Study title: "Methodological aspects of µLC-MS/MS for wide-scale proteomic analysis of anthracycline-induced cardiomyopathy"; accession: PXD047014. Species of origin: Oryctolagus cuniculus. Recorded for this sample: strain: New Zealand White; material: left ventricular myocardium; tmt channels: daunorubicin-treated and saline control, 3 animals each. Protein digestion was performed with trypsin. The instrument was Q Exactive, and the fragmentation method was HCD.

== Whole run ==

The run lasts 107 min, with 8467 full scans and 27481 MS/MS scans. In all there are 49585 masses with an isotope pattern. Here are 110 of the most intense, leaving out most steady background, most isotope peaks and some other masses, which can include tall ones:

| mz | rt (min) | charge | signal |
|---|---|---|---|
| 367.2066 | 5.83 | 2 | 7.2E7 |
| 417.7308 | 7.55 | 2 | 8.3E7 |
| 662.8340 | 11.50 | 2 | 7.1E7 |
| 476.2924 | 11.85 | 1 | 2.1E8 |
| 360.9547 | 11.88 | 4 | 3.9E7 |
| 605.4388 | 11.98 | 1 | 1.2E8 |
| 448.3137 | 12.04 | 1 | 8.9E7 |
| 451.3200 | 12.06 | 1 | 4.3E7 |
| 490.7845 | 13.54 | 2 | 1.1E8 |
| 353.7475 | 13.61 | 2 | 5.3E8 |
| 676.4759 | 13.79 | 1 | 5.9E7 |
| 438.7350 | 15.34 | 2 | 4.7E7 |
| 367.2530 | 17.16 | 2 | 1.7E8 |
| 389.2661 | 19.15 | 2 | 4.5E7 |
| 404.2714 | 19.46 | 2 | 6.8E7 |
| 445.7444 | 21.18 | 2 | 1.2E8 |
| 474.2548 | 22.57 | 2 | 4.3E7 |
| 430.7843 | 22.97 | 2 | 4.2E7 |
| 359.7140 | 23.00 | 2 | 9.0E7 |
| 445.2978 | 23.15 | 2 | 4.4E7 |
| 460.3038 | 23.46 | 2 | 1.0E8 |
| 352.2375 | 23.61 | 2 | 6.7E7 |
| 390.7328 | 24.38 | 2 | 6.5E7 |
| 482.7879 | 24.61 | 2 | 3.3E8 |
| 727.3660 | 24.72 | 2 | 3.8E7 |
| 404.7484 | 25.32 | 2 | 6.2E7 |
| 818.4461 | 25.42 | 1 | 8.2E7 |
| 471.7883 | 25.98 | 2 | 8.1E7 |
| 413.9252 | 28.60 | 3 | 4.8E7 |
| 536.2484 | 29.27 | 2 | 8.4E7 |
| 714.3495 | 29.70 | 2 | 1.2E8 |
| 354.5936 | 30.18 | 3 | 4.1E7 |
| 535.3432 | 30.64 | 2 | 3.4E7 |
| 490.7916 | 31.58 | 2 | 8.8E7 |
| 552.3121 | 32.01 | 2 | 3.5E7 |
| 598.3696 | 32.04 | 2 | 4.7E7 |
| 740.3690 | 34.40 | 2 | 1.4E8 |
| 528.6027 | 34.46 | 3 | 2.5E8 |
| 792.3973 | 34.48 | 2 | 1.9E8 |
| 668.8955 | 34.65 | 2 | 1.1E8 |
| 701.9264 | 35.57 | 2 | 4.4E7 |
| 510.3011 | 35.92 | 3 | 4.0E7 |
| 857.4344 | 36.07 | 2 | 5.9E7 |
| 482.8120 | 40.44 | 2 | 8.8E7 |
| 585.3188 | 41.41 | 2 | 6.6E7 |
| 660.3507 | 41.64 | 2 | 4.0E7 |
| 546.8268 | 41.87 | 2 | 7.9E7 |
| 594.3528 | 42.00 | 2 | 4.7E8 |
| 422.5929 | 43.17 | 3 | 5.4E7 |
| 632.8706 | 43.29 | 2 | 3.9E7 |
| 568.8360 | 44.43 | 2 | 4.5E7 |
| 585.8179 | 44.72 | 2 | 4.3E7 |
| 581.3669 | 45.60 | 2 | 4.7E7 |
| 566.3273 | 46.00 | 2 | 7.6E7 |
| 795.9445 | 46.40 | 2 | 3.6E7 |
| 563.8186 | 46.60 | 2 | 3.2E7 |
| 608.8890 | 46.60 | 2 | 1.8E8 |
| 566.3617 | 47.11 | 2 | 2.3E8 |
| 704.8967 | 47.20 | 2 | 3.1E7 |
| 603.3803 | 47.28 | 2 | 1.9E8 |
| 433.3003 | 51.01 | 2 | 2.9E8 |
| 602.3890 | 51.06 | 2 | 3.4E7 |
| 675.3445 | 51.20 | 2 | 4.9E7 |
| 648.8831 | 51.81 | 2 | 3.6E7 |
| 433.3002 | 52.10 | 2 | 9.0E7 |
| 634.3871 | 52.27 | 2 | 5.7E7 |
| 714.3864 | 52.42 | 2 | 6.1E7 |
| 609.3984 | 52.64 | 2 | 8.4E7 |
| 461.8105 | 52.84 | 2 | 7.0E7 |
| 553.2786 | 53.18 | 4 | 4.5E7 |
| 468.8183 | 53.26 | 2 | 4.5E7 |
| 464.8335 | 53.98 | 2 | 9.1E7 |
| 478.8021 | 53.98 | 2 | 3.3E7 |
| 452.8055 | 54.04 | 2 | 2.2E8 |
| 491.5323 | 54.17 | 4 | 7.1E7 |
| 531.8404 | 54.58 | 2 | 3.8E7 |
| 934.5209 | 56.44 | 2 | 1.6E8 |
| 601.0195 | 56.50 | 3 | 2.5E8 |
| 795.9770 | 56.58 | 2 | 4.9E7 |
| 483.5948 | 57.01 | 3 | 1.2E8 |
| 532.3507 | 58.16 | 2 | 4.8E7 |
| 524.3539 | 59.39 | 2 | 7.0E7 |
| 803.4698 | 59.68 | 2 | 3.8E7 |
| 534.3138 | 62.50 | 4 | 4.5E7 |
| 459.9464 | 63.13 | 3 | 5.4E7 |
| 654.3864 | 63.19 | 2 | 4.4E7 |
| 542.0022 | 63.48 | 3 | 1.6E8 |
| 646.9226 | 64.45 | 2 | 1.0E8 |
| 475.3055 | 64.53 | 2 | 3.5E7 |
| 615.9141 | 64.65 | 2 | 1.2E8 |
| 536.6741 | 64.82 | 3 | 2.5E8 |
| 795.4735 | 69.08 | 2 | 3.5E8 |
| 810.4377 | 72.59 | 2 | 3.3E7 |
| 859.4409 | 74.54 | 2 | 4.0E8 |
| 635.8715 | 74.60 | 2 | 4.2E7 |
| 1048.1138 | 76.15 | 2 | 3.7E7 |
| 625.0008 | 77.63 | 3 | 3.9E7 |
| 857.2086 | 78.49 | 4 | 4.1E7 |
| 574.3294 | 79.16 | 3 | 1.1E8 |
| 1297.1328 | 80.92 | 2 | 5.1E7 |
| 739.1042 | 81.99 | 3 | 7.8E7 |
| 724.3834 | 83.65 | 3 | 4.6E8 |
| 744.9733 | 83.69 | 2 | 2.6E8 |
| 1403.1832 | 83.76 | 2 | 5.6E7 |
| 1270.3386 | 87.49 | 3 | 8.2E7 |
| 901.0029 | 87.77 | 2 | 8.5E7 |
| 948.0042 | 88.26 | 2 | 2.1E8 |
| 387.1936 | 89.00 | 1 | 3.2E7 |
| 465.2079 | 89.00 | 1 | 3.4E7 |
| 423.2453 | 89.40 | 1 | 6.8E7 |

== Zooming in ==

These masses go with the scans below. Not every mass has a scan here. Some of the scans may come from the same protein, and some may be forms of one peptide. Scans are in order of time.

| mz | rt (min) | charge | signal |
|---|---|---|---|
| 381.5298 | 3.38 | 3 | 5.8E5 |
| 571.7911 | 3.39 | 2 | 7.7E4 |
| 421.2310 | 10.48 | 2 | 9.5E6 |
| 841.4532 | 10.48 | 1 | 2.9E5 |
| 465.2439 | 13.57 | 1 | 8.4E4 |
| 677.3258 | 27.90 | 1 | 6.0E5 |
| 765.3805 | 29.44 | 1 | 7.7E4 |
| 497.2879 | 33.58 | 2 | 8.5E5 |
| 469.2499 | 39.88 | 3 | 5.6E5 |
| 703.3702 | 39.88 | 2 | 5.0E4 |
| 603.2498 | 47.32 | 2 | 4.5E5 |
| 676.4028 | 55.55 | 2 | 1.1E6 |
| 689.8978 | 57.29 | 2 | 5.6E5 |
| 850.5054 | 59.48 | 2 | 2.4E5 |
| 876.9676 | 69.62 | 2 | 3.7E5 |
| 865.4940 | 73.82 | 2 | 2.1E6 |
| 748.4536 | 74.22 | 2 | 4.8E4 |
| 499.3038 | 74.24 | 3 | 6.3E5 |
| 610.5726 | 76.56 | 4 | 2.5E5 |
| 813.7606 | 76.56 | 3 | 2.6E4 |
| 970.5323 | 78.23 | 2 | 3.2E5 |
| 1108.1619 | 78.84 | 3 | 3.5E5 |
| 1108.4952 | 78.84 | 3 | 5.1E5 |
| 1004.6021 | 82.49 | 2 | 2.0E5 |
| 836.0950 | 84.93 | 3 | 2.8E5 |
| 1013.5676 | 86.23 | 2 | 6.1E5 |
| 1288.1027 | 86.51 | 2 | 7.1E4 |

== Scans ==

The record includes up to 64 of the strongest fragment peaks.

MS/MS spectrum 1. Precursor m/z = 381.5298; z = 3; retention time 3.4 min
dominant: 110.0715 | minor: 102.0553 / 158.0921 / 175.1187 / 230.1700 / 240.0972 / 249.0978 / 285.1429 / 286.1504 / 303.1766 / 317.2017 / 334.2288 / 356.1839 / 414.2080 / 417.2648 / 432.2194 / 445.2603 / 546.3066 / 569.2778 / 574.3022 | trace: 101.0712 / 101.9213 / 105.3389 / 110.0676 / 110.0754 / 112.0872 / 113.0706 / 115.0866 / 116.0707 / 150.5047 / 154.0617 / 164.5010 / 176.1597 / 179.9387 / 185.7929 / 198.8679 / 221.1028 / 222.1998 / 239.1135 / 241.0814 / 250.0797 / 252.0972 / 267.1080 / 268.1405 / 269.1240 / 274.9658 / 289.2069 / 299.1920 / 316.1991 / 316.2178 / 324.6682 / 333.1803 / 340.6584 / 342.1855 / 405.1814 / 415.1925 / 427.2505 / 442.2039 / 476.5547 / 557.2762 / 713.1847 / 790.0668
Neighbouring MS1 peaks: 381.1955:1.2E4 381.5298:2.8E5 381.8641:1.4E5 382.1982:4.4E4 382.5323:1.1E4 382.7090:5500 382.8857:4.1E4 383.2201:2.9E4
Assignments: 175.1187 = y1, 303.1766 = y2, 432.2194 = y3, 569.2778 = y4, 285.1429 = y4^2, 317.2017 = b1, 445.2603 = b2, 574.3022 = b3, 356.1839 = b4^2, 158.0921 = y1-NH3, 286.1504 = y2-NH3, 414.2080 = y3-H2O, 415.1925 = y3-NH3, 340.6584 = y5-H2O^2, 405.1814 = y6-NH3^2, 427.2505 = b2-H2O, 557.2762 = b3-NH3, 289.2069 = a1, 417.2648 = a2, 546.3066 = a3, 239.1135 = internal EH-CO, 249.0978 = internal EH-H2O, 267.1080 = internal EH, 101.0712 = imm Q, 102.0553 = imm E, 110.0715 = imm H, 112.0872 = imm R-NH3, 230.1700 = whole tag
Hits:
1. [TMT6plex]-SQEHEQR | 99%

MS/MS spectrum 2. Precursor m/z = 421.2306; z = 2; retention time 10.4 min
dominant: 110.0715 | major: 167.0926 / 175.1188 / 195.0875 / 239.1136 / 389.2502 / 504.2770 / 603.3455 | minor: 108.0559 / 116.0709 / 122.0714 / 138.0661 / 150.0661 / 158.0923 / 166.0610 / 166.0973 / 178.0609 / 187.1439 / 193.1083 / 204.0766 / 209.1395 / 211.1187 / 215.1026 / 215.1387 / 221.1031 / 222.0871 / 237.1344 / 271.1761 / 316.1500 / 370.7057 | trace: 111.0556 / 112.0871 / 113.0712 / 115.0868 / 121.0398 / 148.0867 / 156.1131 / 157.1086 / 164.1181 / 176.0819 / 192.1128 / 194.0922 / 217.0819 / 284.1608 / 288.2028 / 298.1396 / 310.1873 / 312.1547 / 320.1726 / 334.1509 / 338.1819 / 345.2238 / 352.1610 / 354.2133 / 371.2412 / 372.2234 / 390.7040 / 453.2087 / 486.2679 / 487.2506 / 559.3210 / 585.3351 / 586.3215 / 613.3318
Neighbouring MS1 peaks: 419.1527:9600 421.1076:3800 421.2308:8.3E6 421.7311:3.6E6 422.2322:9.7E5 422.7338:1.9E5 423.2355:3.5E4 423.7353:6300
Assignments: 175.1188 = y1, 288.2028 = y2, 389.2502 = y3, 504.2770 = y4, 603.3455 = y5, 370.7057 = y6^2, 239.1136 = b2, 338.1819 = b3, 453.2087 = b4, 157.1086 = y1-H2O, 158.0923 = y1-NH3, 271.1761 = y2-NH3, 371.2412 = y3-H2O, 372.2234 = y3-NH3, 486.2679 = y4-H2O, 487.2506 = y4-NH3, 585.3351 = y5-H2O, 586.3215 = y5-NH3, 221.1031 = b2-H2O, 320.1726 = b3-H2O, 211.1187 = a2, 310.1873 = a3, 187.1439 = internal TL-CO, 209.1395 = internal HV-CO, 215.1026 = internal VD, 215.1387 = internal TL, 217.0819 = internal DT, 237.1344 = internal HV, 298.1396 = internal VDT-H2O, 316.1500 = internal VDT, 352.1610 = internal HVD, 110.0715 = imm H, 112.0871 = imm R-NH3
Hits:
1. THVDTLR | 99%

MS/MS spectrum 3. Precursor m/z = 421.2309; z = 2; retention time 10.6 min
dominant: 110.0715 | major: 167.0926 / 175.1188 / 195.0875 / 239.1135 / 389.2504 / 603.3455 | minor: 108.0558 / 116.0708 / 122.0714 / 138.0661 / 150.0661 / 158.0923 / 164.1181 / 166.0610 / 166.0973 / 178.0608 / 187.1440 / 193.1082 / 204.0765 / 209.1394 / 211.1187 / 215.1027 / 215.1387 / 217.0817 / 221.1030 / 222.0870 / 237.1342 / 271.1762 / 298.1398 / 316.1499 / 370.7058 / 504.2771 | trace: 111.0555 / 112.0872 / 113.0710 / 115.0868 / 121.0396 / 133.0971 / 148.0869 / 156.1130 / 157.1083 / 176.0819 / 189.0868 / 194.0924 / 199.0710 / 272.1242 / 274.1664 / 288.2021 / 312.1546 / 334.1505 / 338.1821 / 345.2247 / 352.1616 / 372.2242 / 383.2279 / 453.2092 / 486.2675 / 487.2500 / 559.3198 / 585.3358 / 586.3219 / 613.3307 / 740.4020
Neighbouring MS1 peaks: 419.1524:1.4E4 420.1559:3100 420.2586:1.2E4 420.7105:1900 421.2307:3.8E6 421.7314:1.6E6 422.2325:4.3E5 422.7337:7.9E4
The same precursor as scan 2 and at about the same time. The peaks in common include that scan's b3, b4, y1, y2, y3, y4, y5 and y6^2.
Assignments: 175.1188 = y1, 288.2021 = y2, 389.2504 = y3, 504.2771 = y4, 603.3455 = y5, 740.4020 = y6, 370.7058 = y6^2, 239.1135 = b2, 338.1821 = b3, 453.2092 = b4, 157.1083 = y1-H2O, 158.0923 = y1-NH3, 271.1762 = y2-NH3, 372.2242 = y3-NH3, 486.2675 = y4-H2O, 487.2500 = y4-NH3, 585.3358 = y5-H2O, 586.3219 = y5-NH3, 221.1030 = b2-H2O, 211.1187 = a2, 187.1440 = internal TL-CO, 189.0868 = internal DT-CO, 199.0710 = internal DT-H2O, 209.1394 = internal HV-CO, 215.1027 = internal VD, 215.1387 = internal TL, 217.0817 = internal DT, 237.1342 = internal HV, 298.1398 = internal VDT-H2O, 316.1499 = internal VDT, 352.1616 = internal HVD, 110.0715 = imm H, 112.0872 = imm R-NH3
Hits:
1. THVDTLR | 99%

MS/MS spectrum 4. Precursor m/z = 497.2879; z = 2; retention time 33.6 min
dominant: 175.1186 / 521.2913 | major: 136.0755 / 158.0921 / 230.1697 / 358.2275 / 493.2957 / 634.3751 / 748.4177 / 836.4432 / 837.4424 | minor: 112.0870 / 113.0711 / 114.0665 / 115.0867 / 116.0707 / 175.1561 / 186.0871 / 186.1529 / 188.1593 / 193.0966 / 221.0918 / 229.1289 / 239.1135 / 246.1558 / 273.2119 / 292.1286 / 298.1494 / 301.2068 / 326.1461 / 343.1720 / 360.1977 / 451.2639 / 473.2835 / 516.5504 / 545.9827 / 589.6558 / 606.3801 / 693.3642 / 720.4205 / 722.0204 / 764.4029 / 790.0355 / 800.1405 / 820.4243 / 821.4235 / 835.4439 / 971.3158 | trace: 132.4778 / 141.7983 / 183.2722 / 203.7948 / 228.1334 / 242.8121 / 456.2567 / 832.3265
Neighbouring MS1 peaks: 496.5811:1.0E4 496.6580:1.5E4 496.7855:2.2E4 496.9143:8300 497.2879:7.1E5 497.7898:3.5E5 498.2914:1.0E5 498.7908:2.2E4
Assignments: 175.1186 = y1, 246.1558 = y2, 360.1977 = y3, 473.2835 = y4, 693.3642 = y6, 301.2068 = b1, 358.2275 = b2, 521.2913 = b3, 634.3751 = b4, 748.4177 = b5, 158.0921 = y1-NH3, 229.1289 = y2-NH3, 343.1720 = y3-NH3, 456.2567 = y4-NH3, 273.2119 = a1, 493.2957 = a3, 606.3801 = a4, 720.4205 = a5, 186.0871 = internal NA, 193.0966 = internal GY-CO, 221.0918 = internal GY, 228.1334 = internal LN, 112.0870 = imm R-NH3, 136.0755 = imm Y, 230.1697 = whole tag
Hits:
1. [TMT6plex]-AGYLNAR | 99%

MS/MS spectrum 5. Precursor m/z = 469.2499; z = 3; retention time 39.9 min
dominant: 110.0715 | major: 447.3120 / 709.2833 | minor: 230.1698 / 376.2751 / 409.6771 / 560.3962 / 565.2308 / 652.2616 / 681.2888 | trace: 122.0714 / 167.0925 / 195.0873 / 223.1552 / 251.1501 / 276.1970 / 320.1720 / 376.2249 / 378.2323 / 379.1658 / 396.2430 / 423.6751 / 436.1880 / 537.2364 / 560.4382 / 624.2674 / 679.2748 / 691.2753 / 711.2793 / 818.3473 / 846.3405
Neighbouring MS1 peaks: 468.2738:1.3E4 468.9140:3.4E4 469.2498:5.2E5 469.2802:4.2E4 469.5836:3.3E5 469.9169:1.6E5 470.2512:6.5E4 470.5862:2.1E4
Assignments: 376.2751 = y1, 447.3120 = y2, 560.3962 = y3, 379.1658 = b1, 436.1880 = b2, 565.2308 = b3, 652.2616 = b4, 709.2833 = b5, 846.3405 = b6, 423.6751 = b6^2, 691.2753 = b5-H2O, 537.2364 = a3, 624.2674 = a4, 681.2888 = a5, 818.3473 = a6, 167.0925 = internal GH-CO, 195.0873 = internal GH, 223.1552 = internal HL-CO, 251.1501 = internal HL, 110.0715 = imm H, 230.1698 = whole tag
Hits:
1. [TMT6plex]-C[Methylthio]GESGHLAK[TMT6plex] | 99%

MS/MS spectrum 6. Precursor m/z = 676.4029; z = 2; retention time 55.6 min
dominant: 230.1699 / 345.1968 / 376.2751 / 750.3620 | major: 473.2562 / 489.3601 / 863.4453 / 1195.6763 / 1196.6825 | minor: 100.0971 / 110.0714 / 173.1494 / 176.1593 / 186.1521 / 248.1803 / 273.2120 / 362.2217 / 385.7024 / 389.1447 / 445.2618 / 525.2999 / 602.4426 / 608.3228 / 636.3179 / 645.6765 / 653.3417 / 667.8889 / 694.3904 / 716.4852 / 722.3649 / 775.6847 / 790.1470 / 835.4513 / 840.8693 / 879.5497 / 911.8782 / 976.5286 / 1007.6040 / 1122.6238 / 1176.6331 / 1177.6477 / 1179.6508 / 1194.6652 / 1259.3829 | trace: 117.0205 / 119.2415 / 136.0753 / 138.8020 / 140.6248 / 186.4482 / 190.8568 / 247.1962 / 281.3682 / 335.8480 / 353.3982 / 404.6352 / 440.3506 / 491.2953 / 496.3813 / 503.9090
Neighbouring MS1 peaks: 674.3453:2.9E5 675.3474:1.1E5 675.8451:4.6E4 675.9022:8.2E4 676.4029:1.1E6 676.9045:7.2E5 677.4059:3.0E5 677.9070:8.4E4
Assignments: 376.2751 = y1, 489.3601 = y2, 602.4426 = y3, 716.4852 = y4, 879.5497 = y5, 1007.6040 = y6, 345.1968 = b1, 473.2562 = b2, 636.3179 = b3, 750.3620 = b4, 863.4453 = b5, 976.5286 = b6, 445.2618 = a2, 608.3228 = a3, 722.3649 = a4, 835.4513 = a5, 667.8889 = precursor-NH3^2, 136.0753 = imm Y, 230.1699 = whole tag
Hits:
1. [TMT6plex]-DQYNLLK[TMT6plex] | 99%

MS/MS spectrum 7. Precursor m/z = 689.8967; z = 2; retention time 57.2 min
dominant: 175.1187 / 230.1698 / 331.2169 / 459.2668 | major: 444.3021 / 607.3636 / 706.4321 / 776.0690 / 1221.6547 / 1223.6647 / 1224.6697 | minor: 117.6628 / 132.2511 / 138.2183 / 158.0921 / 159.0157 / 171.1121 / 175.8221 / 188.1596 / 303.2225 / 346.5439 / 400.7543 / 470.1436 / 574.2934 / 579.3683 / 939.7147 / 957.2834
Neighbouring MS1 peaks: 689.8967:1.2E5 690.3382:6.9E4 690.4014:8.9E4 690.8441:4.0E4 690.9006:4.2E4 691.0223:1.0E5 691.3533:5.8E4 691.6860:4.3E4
Assignments: 175.1187 = y1, 459.2668 = y4, 574.2934 = y5, 331.2169 = b1, 444.3021 = b2, 607.3636 = b3, 706.4321 = b4, 158.0921 = y1-NH3, 303.2225 = a1, 579.3683 = a3, 171.1121 = internal GL, 230.1698 = whole tag
Hits:
1. [TMT6plex]-TIYVVDNGLR | 99%

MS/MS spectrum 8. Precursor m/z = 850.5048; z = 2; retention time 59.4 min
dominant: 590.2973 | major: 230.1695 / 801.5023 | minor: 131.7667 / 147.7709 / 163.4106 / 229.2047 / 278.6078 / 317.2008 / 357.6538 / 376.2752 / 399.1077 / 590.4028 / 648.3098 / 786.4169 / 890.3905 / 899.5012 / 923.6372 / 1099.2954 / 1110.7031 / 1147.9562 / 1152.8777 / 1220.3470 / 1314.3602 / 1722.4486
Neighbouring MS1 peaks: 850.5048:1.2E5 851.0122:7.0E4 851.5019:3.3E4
Assignments: 376.2752 = y1, 590.4028 = y3, 801.5023 = y5, 1110.7031 = y8, 317.2008 = b1, 590.2973 = b4, 786.4169 = b6, 899.5012 = b7, 230.1695 = whole tag
Hits:
1. [TMT6plex]-SGTDPVIPNTLK[TMT6plex] | 99%

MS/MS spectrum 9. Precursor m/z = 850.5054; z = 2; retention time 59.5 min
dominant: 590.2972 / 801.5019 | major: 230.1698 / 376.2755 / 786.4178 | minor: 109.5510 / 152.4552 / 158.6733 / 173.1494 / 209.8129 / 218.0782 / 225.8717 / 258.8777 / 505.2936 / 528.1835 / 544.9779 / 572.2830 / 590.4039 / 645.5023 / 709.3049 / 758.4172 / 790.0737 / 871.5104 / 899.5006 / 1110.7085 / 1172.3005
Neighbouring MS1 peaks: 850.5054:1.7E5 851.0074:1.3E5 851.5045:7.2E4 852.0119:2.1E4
The same precursor as scan 8 and at about the same time. Shared peaks include that scan's b4, b6, b7, y1, y3, y5 and y8.
Assignments: 376.2755 = y1, 590.4039 = y3, 801.5019 = y5, 1110.7085 = y8, 590.2972 = b4, 786.4178 = b6, 899.5006 = b7, 572.2830 = b4-H2O, 871.5104 = a7, 230.1698 = whole tag
Hits:
1. [TMT6plex]-SGTDPVIPNTLK[TMT6plex] | 90%

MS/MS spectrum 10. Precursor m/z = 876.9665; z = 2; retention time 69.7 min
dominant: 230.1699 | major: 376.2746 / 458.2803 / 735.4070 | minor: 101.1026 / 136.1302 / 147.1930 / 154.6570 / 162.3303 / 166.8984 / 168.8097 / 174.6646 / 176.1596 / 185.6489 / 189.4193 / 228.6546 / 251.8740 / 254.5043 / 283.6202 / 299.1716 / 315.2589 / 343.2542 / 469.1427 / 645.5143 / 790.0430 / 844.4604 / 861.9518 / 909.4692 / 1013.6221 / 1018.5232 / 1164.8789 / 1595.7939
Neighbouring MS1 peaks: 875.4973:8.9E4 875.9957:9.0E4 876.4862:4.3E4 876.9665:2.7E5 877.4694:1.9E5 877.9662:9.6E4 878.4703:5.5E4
Assignments: 376.2746 = y1, 735.4070 = y4, 909.4692 = y6, 343.2542 = b1, 458.2803 = b2, 844.4604 = b6, 1018.5232 = b8, 315.2589 = a1, 230.1699 = whole tag
Hits:
1. [TMT6plex]-IDGTIDSSPC[Methylthio]LK[TMT6plex] | 75%

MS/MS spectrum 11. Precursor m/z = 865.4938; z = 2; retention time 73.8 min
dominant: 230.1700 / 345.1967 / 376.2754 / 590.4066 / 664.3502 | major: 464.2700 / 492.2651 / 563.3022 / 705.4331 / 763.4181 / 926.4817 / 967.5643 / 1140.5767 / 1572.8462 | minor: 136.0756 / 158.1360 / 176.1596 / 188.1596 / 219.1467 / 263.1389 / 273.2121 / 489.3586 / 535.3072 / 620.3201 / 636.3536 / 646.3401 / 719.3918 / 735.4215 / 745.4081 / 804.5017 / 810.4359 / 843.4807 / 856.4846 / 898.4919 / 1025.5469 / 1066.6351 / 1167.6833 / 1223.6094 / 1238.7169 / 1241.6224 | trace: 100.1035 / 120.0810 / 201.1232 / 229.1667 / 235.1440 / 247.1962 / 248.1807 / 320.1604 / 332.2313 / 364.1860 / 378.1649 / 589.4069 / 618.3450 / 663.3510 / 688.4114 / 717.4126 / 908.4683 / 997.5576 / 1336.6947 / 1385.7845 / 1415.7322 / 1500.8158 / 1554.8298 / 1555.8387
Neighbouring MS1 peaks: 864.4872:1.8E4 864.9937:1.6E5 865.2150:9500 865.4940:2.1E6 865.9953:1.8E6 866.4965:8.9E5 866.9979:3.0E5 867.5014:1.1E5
Assignments: 376.2754 = y1, 489.3586 = y2, 590.4066 = y3, 705.4331 = y4, 804.5017 = y5, 967.5643 = y6, 1066.6351 = y7, 1167.6833 = y8, 1238.7169 = y9, 1385.7845 = y10, 345.1967 = b1, 492.2651 = b2, 563.3022 = b3, 664.3502 = b4, 763.4181 = b5, 926.4817 = b6, 1025.5469 = b7, 1140.5767 = b8, 1241.6224 = b9, 688.4114 = y4-NH3, 646.3401 = b4-H2O, 745.4081 = b5-H2O, 908.4683 = b6-H2O, 1223.6094 = b9-H2O, 1336.6947 = b10-H2O, 464.2700 = a2, 535.3072 = a3, 636.3536 = a4, 735.4215 = a5, 898.4919 = a6, 997.5576 = a7, 856.4846 = precursor-H2O^2, 201.1232 = internal TV, 235.1440 = internal VY-CO, 263.1389 = internal VY, 320.1604 = internal FAT, 364.1860 = internal TVY, 378.1649 = internal YVD, 120.0810 = imm F, 136.0756 = imm Y, 230.1700 = whole tag
Hits:
1. [TMT6plex]-DFATVYVDTIK[TMT6plex] | 99%

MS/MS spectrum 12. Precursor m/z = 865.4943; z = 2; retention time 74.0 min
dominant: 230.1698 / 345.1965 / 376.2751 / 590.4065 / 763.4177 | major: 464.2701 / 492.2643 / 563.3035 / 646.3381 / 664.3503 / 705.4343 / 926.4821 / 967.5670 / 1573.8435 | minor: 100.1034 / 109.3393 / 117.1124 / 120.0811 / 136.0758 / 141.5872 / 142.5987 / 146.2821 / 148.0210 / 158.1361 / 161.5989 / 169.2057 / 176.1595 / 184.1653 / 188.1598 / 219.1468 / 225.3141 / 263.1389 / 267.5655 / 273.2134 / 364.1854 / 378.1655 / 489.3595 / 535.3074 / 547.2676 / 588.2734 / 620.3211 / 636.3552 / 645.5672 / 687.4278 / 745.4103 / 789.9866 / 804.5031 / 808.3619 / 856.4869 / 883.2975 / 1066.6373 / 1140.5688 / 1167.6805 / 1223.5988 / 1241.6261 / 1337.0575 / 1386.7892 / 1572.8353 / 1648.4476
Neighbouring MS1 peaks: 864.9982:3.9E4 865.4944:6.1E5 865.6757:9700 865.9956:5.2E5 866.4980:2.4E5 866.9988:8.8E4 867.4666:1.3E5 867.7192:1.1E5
The same precursor as scan 11 and at about the same time. Recurring here: scan 11's y1, y2, y3, y4, y5, y6, y7 and y8.
Assignments: 376.2751 = y1, 489.3595 = y2, 590.4065 = y3, 705.4343 = y4, 804.5031 = y5, 967.5670 = y6, 1066.6373 = y7, 1167.6805 = y8, 345.1965 = b1, 492.2643 = b2, 563.3035 = b3, 664.3503 = b4, 763.4177 = b5, 926.4821 = b6, 1140.5688 = b8, 1241.6261 = b9, 687.4278 = y4-H2O, 646.3381 = b4-H2O, 745.4103 = b5-H2O, 464.2701 = a2, 535.3074 = a3, 636.3552 = a4, 856.4869 = precursor-H2O^2, 263.1389 = internal VY, 364.1854 = internal TVY, 378.1655 = internal YVD, 120.0811 = imm F, 136.0758 = imm Y, 230.1698 = whole tag
Hits:
1. [TMT6plex]-DFATVYVDTIK[TMT6plex] | 99%

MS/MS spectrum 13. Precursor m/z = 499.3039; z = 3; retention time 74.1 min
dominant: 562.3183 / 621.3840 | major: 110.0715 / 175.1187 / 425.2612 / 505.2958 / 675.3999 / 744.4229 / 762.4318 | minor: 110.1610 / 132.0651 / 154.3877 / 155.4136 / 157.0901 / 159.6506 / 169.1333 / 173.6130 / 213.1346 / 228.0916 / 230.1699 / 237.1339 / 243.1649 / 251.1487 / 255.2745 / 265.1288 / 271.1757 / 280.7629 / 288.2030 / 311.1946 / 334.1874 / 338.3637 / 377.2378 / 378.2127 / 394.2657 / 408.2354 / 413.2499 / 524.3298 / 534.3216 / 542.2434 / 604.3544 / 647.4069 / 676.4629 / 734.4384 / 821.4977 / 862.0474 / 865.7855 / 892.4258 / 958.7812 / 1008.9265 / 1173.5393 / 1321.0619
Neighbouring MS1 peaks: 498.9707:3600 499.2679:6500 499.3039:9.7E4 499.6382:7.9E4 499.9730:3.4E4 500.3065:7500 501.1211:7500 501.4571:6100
Assignments: 175.1187 = y1, 288.2030 = y2, 425.2612 = y3, 213.1346 = y3^2, 524.3298 = y4, 621.3840 = y5, 311.1946 = y5^2, 821.4977 = y7, 377.2378 = b1, 505.2958 = b2, 562.3183 = b3, 675.3999 = b4, 762.4318 = b5, 271.1757 = y2-NH3, 408.2354 = y3-NH3, 604.3544 = y5-NH3, 744.4229 = b5-H2O, 534.3216 = a3, 647.4069 = a4, 734.4384 = a5, 237.1339 = internal VH, 251.1487 = internal HL, 334.1874 = internal PVH, 110.0715 = imm H, 230.1699 = whole tag
Hits:
1. [TMT6plex]-FQGLSLPVHLR | 99%

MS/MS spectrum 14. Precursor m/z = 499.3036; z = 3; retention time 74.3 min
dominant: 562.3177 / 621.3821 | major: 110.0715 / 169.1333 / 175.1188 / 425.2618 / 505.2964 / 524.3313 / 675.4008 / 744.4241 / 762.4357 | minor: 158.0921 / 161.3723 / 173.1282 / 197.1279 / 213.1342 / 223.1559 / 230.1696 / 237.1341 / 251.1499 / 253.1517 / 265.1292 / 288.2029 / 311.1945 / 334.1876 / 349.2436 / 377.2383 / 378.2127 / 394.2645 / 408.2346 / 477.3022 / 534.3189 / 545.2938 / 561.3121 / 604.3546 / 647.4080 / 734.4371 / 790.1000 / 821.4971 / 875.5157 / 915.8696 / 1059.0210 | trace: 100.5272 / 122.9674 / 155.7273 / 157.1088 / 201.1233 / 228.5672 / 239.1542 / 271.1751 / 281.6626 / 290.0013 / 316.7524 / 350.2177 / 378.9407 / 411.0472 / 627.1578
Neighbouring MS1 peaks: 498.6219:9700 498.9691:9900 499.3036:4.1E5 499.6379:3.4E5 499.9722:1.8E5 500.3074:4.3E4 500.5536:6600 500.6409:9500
Same precursor as scan 13 and at about the same time. Shared peaks include scan 13's y1, y2, y3, y3^2, y4, y5, y5^2 and y7.
Assignments: 175.1188 = y1, 288.2029 = y2, 425.2618 = y3, 213.1342 = y3^2, 524.3313 = y4, 621.3821 = y5, 311.1945 = y5^2, 821.4971 = y7, 377.2383 = b1, 505.2964 = b2, 562.3177 = b3, 675.4008 = b4, 762.4357 = b5, 875.5157 = b6, 157.1088 = y1-H2O, 158.0921 = y1-NH3, 271.1751 = y2-NH3, 408.2346 = y3-NH3, 604.3546 = y5-NH3, 545.2938 = b3-NH3, 744.4241 = b5-H2O, 349.2436 = a1, 477.3022 = a2, 534.3189 = a3, 647.4080 = a4, 734.4371 = a5, 169.1333 = internal PV-CO, 173.1282 = internal LS-CO, 197.1279 = internal PV, 201.1233 = internal LS, 223.1559 = internal HL-CO, 237.1341 = internal VH, 251.1499 = internal HL, 334.1876 = internal PVH, 350.2177 = internal VHL, 110.0715 = imm H, 230.1696 = whole tag
Hits:
1. [TMT6plex]-FQGLSLPVHLR | 99%

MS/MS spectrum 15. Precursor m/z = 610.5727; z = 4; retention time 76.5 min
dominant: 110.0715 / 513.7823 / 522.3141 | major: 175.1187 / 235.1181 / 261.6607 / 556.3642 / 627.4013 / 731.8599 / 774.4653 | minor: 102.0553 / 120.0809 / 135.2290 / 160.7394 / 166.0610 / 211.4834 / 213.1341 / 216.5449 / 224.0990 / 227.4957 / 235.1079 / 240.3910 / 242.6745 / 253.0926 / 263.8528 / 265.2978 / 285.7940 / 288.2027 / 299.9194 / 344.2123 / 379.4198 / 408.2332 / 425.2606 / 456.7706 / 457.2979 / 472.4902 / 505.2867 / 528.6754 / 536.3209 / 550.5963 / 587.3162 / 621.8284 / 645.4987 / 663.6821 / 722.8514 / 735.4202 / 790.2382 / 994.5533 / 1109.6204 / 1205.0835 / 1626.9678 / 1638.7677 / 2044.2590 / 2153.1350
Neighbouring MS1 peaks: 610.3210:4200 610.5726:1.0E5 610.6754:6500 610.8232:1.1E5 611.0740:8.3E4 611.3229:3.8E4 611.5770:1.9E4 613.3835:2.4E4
Assignments: 175.1187 = y1, 288.2027 = y2, 425.2606 = y3, 213.1341 = y3^2, 522.3141 = y4, 261.6607 = y4^2, 735.4202 = y6, 344.2123 = b1, 457.2979 = b2, 556.3642 = b3, 627.4013 = b4, 774.4653 = b5, 513.7823 = b7^2, 587.3162 = b8^2, 731.8599 = b11^2, 408.2332 = y3-NH3, 505.2867 = y4-NH3, 621.8284 = b9-H2O^2, 722.8514 = b11-H2O^2, 235.1079 = internal FS, 235.1181 = internal PH, 253.0926 = internal HD, 102.0553 = imm E, 110.0715 = imm H, 120.0809 = imm F
Hits:
1. [TMT6plex]-NLVAFHDFSSDLENVPHLR | 99%

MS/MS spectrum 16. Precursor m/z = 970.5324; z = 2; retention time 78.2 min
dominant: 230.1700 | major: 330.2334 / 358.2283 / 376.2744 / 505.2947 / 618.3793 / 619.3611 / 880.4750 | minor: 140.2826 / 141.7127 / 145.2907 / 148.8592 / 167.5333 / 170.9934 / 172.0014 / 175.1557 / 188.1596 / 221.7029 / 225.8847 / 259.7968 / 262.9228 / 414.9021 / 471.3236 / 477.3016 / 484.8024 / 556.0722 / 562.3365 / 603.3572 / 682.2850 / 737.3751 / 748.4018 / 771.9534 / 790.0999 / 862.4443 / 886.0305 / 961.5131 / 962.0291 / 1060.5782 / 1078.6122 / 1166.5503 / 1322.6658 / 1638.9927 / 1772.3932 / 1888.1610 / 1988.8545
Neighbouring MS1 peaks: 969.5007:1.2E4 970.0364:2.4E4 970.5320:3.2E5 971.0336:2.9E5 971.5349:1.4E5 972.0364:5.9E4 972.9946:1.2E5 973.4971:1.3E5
Assignments: 376.2744 = y1, 562.3365 = y3, 619.3611 = y4, 748.4018 = y5, 862.4443 = y6, 961.5131 = y7, 1060.5782 = y8, 1322.6658 = y10, 358.2283 = b1, 505.2947 = b2, 618.3793 = b3, 880.4750 = b5, 1078.6122 = b7, 330.2334 = a1, 477.3016 = a2, 230.1700 = whole tag
Hits:
1. [TMT6plex]-QFIFDVVNEGGEK[TMT6plex] | 99%

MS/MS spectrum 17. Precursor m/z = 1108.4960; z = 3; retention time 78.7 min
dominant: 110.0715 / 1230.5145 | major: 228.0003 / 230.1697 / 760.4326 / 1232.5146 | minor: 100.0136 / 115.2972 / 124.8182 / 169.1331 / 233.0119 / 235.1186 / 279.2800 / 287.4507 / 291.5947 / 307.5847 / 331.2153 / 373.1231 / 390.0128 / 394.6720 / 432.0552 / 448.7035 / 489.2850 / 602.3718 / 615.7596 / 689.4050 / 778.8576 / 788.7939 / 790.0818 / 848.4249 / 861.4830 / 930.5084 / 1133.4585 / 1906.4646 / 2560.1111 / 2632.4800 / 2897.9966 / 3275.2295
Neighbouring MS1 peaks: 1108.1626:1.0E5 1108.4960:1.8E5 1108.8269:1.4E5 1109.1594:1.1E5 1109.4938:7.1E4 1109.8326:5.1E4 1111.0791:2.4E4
Assignments: 1133.4585 = y8, 1230.5145 = y9, 615.7596 = y9^2, 331.2153 = b1, 489.2850 = b3, 602.3718 = b4, 689.4050 = b5, 760.4326 = b6, 861.4830 = b7, 930.5084 = b8-H2O, 235.1186 = internal HP, 110.0715 = imm H, 230.1697 = whole tag
Hits:
1. [TMT6plex]-TSALSATSC[Methylthio]ESDSPFPVHPGTAEC[Methylthio]C[Methylthio]TK[TMT6plex] with an M+1 precursor | 90%

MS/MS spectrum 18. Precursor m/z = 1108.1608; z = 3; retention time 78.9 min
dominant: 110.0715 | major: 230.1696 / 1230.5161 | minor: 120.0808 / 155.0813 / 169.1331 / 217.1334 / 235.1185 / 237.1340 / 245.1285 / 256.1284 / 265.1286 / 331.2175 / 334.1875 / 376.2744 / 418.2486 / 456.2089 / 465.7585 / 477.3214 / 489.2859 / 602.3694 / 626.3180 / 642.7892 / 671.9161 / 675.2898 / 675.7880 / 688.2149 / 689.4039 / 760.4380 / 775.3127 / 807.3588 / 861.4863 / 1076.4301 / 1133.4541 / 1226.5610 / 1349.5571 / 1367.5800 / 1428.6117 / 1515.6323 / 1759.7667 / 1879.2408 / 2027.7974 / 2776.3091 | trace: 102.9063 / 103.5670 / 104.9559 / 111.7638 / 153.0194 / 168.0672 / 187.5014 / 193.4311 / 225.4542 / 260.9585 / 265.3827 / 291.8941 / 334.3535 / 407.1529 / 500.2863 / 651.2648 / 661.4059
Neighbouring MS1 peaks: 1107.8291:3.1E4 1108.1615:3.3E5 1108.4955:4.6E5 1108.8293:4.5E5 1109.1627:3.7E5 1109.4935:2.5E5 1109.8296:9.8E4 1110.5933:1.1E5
Assignments: 376.2744 = y1, 477.3214 = y2, 626.3180 = y3, 775.3127 = y4, 1133.4541 = y8, 1230.5161 = y9, 1367.5800 = y10, 331.2175 = b1, 418.2486 = b2, 489.2859 = b3, 602.3694 = b4, 689.4039 = b5, 760.4380 = b6, 861.4863 = b7, 1226.5610 = b10, 1428.6117 = b12, 1759.7667 = b15, 1349.5571 = y10-H2O, 675.2898 = y10-H2O^2, 661.4059 = a5, 155.0813 = internal PG, 217.1334 = internal PF-CO, 235.1185 = internal HP, 237.1340 = internal VH, 245.1285 = internal PF, 256.1284 = internal PGT, 334.1875 = internal PVH, 456.2089 = internal PGTAE, 110.0715 = imm H, 120.0808 = imm F, 230.1696 = whole tag, 675.7880 = y10-H2O^2 isotope
Hits:
1. [TMT6plex]-TSALSATSC[Methylthio]ESDSPFPVHPGTAEC[Methylthio]C[Methylthio]TK[TMT6plex] | 99%

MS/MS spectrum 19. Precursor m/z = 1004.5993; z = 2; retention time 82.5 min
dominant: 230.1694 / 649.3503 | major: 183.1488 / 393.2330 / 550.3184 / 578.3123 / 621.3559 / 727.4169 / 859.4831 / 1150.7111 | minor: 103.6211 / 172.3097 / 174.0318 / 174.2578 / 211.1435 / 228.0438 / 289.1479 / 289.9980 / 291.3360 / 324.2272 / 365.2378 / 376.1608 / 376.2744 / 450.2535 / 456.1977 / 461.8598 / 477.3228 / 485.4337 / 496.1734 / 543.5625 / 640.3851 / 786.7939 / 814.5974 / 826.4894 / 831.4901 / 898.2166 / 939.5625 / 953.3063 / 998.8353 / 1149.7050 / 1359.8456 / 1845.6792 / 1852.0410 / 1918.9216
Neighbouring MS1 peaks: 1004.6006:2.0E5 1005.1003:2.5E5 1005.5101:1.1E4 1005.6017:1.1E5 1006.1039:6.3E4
Assignments: 376.2744 = y1, 477.3228 = y2, 640.3851 = y3, 727.4169 = y4, 826.4894 = y5, 939.5625 = y6, 1149.7050 = y8, 1359.8456 = y10, 393.2330 = b1, 450.2535 = b2, 578.3123 = b3, 649.3503 = b4, 859.4831 = b6, 365.2378 = a1, 550.3184 = a3, 621.3559 = a4, 831.4901 = a6, 183.1488 = internal PL-CO, 211.1435 = internal PL, 324.2272 = internal LPI, 230.1694 = whole tag, 1150.7111 = y8 isotope
Hits:
1. [TMT6plex]-YGQAPLPILVSYTK[TMT6plex] | 99%

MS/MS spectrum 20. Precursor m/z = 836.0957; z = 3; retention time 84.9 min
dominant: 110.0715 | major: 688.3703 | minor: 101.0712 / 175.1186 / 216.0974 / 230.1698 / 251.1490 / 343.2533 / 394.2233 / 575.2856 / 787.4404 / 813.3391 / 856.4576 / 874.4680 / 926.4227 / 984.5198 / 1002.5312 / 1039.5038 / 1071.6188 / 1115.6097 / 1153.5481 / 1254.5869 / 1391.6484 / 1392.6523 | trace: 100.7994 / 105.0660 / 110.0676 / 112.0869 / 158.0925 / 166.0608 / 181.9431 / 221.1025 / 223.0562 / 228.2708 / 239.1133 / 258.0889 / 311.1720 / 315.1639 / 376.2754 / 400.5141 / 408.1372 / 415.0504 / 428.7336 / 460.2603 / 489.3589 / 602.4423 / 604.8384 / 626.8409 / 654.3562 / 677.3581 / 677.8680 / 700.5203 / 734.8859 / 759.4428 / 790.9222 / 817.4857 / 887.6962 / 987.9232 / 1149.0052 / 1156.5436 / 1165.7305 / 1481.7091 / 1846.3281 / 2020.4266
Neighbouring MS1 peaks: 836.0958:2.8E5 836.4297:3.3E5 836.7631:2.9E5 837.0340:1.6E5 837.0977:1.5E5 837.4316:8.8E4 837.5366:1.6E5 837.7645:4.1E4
Assignments: 175.1186 = y1, 813.3391 = y7, 926.4227 = y8, 1039.5038 = y9, 1153.5481 = y10, 1254.5869 = y11, 1391.6484 = y12, 460.2603 = b2, 575.2856 = b3, 688.3703 = b4, 787.4404 = b5, 874.4680 = b6, 1002.5312 = b7, 1115.6097 = b8, 626.8409 = b9^2, 677.3581 = b10^2, 790.9222 = b12^2, 158.0925 = y1-NH3, 408.1372 = y3-NH3, 856.4576 = b6-H2O, 984.5198 = b7-H2O, 759.4428 = a5, 216.0974 = internal SQ, 221.1025 = internal HT-H2O, 239.1133 = internal HT, 251.1490 = internal LH, 315.1639 = internal VSQ, 101.0712 = imm Q, 110.0715 = imm H, 112.0869 = imm R-NH3, 230.1698 = whole tag, 1392.6523 = y12 isotope
Hits:
1. [TMT6plex]-TEDLVSQLHTNLLGSMLTC[Methylthio]R | 99%

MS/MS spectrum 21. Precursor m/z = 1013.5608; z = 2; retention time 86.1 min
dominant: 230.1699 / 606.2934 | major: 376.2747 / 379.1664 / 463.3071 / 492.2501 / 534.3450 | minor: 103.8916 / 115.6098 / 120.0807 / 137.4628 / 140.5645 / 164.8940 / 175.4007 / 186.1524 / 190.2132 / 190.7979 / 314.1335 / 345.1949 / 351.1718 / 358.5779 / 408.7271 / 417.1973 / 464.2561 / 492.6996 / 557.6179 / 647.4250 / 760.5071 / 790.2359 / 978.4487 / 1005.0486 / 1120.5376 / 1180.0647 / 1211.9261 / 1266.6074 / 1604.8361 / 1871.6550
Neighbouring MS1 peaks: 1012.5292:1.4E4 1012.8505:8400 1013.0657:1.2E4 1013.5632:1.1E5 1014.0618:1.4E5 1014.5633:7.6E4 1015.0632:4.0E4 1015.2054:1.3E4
Assignments: 376.2747 = y1, 463.3071 = y2, 534.3450 = y3, 647.4250 = y4, 760.5071 = y5, 379.1664 = b1, 492.2501 = b2, 606.2934 = b3, 1266.6074 = b9, 351.1718 = a1, 464.2561 = a2, 1005.0486 = precursor-NH3^2, 314.1335 = internal PES, 417.1973 = internal ESSL, 120.0807 = imm F, 230.1699 = whole tag
Hits:
1. [TMT6plex]-C[Methylthio]LNPESSLFIIASK[TMT6plex] | 99%

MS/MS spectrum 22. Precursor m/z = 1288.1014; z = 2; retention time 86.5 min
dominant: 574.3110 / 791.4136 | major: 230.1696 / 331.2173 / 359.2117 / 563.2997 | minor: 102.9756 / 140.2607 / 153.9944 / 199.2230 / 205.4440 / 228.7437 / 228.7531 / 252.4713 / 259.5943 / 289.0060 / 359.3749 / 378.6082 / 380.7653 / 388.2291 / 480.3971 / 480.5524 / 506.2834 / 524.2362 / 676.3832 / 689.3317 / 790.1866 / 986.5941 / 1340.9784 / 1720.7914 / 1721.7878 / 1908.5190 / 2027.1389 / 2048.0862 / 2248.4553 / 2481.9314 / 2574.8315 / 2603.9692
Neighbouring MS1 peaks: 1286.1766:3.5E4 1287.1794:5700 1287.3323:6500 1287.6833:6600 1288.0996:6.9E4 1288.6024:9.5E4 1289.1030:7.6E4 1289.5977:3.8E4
Assignments: 388.2291 = y4, 574.3110 = y5, 689.3317 = y6, 359.2117 = b1, 506.2834 = b2, 563.2997 = b3, 676.3832 = b4, 791.4136 = b5, 1720.7914 = y14-CH4SO, 331.2173 = a1, 230.1696 = whole tag, 1721.7878 = y14-CH4SO isotope
Hits:
1. [TMT6plex]-EFGIDPQNM[Oxidation]FEFWDWVGGR | 90%

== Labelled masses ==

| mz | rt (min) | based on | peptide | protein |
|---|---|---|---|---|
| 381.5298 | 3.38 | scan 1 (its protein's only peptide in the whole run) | [TMT6plex]-SQEHEQR | CKAP4 (rests on one peptide) |
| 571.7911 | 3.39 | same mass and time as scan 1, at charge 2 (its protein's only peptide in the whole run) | [TMT6plex]-SQEHEQR | CKAP4 (rests on one peptide) |
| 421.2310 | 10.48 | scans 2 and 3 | THVDTLR | APOA1 |
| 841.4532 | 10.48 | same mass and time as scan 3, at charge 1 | THVDTLR | APOA1 |
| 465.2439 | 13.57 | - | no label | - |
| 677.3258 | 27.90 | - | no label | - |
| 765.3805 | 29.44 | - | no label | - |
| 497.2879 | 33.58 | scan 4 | [TMT6plex]-AGYLNAR | APPL1 |
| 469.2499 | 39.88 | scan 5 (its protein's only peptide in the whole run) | [TMT6plex]-C[Methylthio]GESGHLAK[TMT6plex] | CNBP (rests on one peptide) |
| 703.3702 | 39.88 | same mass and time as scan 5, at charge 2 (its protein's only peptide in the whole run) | [TMT6plex]-C[Methylthio]GESGHLAK[TMT6plex] | CNBP (rests on one peptide) |
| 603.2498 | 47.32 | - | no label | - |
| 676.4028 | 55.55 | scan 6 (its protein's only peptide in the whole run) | [TMT6plex]-DQYNLLK[TMT6plex] | USO1 (rests on one peptide) |
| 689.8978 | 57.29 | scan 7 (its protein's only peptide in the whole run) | [TMT6plex]-TIYVVDNGLR | UNC45B (rests on one peptide) |
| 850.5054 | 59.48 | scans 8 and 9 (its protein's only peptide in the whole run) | [TMT6plex]-SGTDPVIPNTLK[TMT6plex] | Complement C3 (G1SYK4) (rests on one peptide) |
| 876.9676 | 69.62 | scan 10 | [TMT6plex]-IDGTIDSSPC[Methylthio]LK[TMT6plex] (uncertain) | RYR2, if the peptide is right |
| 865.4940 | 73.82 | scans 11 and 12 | [TMT6plex]-DFATVYVDTIK[TMT6plex] | a variant or close relative of APOA1 |
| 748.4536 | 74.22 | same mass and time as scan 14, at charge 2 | [TMT6plex]-FQGLSLPVHLR | MRPL39 |
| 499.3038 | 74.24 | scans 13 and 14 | [TMT6plex]-FQGLSLPVHLR | MRPL39 |
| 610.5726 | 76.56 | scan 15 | [TMT6plex]-NLVAFHDFSSDLENVPHLR | PRELP |
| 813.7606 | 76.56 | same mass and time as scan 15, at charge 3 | [TMT6plex]-NLVAFHDFSSDLENVPHLR | PRELP |
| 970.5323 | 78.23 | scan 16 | [TMT6plex]-QFIFDVVNEGGEK[TMT6plex] | RYR2 |
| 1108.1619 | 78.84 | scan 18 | [TMT6plex]-TSALSATSC[Methylthio]ESDSPFPVHPGTAEC[Methylthio]C[Methylthio]TK[TMT6plex] | GC |
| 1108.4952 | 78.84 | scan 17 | [TMT6plex]-TSALSATSC[Methylthio]ESDSPFPVHPGTAEC[Methylthio]C[Methylthio]TK[TMT6plex] with an M+1 precursor | GC |
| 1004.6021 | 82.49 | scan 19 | [TMT6plex]-YGQAPLPILVSYTK[TMT6plex] | GC |
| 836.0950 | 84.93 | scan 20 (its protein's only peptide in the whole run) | [TMT6plex]-TEDLVSQLHTNLLGSMLTC[Methylthio]R | CBR4 (rests on one peptide) |
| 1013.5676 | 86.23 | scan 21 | [TMT6plex]-C[Methylthio]LNPESSLFIIASK[TMT6plex] | GPI |
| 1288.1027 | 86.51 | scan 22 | [TMT6plex]-EFGIDPQNM[Oxidation]FEFWDWVGGR | GPI |

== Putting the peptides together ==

- Scans 2, 3, 11 and 12: 2 peptides of Apolipoprotein A-I (APOA1, P09809) or of its close relatives.
- Scans 17, 18 and 19: 2 peptides of Vitamin D-binding protein (GC, P53789). These scans cover residues 88-114 and 167-180 of its 476 residues.
- Scans 21 and 22: 2 peptides of Glucose-6-phosphate isomerase (GPI, Q9N1E2). These scans cover residues 198-211 and 255-273 of its 558 residues.